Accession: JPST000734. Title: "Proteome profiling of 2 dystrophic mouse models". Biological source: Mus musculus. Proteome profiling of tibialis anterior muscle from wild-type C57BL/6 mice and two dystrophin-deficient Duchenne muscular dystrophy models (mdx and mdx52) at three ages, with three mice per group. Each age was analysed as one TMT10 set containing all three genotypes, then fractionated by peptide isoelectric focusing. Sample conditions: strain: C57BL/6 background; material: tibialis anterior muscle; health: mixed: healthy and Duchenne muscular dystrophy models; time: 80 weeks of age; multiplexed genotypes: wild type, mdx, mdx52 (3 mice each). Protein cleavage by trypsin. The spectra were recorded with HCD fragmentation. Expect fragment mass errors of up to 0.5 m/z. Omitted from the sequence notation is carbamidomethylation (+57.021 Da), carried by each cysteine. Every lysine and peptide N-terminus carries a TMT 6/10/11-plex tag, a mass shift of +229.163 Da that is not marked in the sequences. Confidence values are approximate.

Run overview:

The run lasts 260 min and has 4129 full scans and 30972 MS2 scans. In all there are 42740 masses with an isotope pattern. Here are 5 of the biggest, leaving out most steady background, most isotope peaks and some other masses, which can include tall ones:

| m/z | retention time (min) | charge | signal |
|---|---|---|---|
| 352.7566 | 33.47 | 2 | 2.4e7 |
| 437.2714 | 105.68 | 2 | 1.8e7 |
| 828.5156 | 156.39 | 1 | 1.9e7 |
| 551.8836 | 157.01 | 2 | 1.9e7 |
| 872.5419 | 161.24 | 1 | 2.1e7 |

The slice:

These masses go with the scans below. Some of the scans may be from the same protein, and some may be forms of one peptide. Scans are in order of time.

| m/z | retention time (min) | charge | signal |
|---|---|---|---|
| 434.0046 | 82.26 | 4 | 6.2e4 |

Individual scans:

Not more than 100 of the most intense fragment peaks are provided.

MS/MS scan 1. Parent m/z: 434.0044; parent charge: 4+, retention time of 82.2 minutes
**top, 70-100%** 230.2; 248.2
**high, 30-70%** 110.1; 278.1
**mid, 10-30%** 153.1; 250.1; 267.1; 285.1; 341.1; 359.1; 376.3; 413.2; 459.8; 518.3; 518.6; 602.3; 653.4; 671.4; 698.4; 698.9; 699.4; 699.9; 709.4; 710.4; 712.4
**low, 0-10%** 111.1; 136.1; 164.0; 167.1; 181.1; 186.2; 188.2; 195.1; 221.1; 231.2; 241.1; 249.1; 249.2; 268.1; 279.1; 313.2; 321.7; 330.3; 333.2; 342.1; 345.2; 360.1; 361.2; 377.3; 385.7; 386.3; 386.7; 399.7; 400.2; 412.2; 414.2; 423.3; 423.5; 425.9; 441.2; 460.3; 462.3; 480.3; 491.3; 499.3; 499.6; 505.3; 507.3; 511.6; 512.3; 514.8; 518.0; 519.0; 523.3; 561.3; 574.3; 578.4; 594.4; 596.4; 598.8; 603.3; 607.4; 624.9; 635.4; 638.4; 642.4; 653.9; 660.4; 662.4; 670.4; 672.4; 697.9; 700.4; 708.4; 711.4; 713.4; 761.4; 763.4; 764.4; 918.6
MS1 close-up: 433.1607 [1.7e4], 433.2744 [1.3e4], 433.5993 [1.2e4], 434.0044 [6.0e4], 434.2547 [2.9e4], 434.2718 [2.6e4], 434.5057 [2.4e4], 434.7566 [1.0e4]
Top hit: MVLAAVPAPPPTSPR
Match confidence: tentative
Competing matches: ECSPAKPEK [doubtful]
The fragments do not clearly separate these candidates.
Peak assignments for the first candidate:
653.9	y6+
376.3	y7++
460.3	y9++
230.2	y4++ or b2++

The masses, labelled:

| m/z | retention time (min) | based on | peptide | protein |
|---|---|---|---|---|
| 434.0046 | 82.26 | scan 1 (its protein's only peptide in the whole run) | MVLAAVPAPPPTSPR (uncertain) | Htra2, if the peptide is right (rests on one peptide) |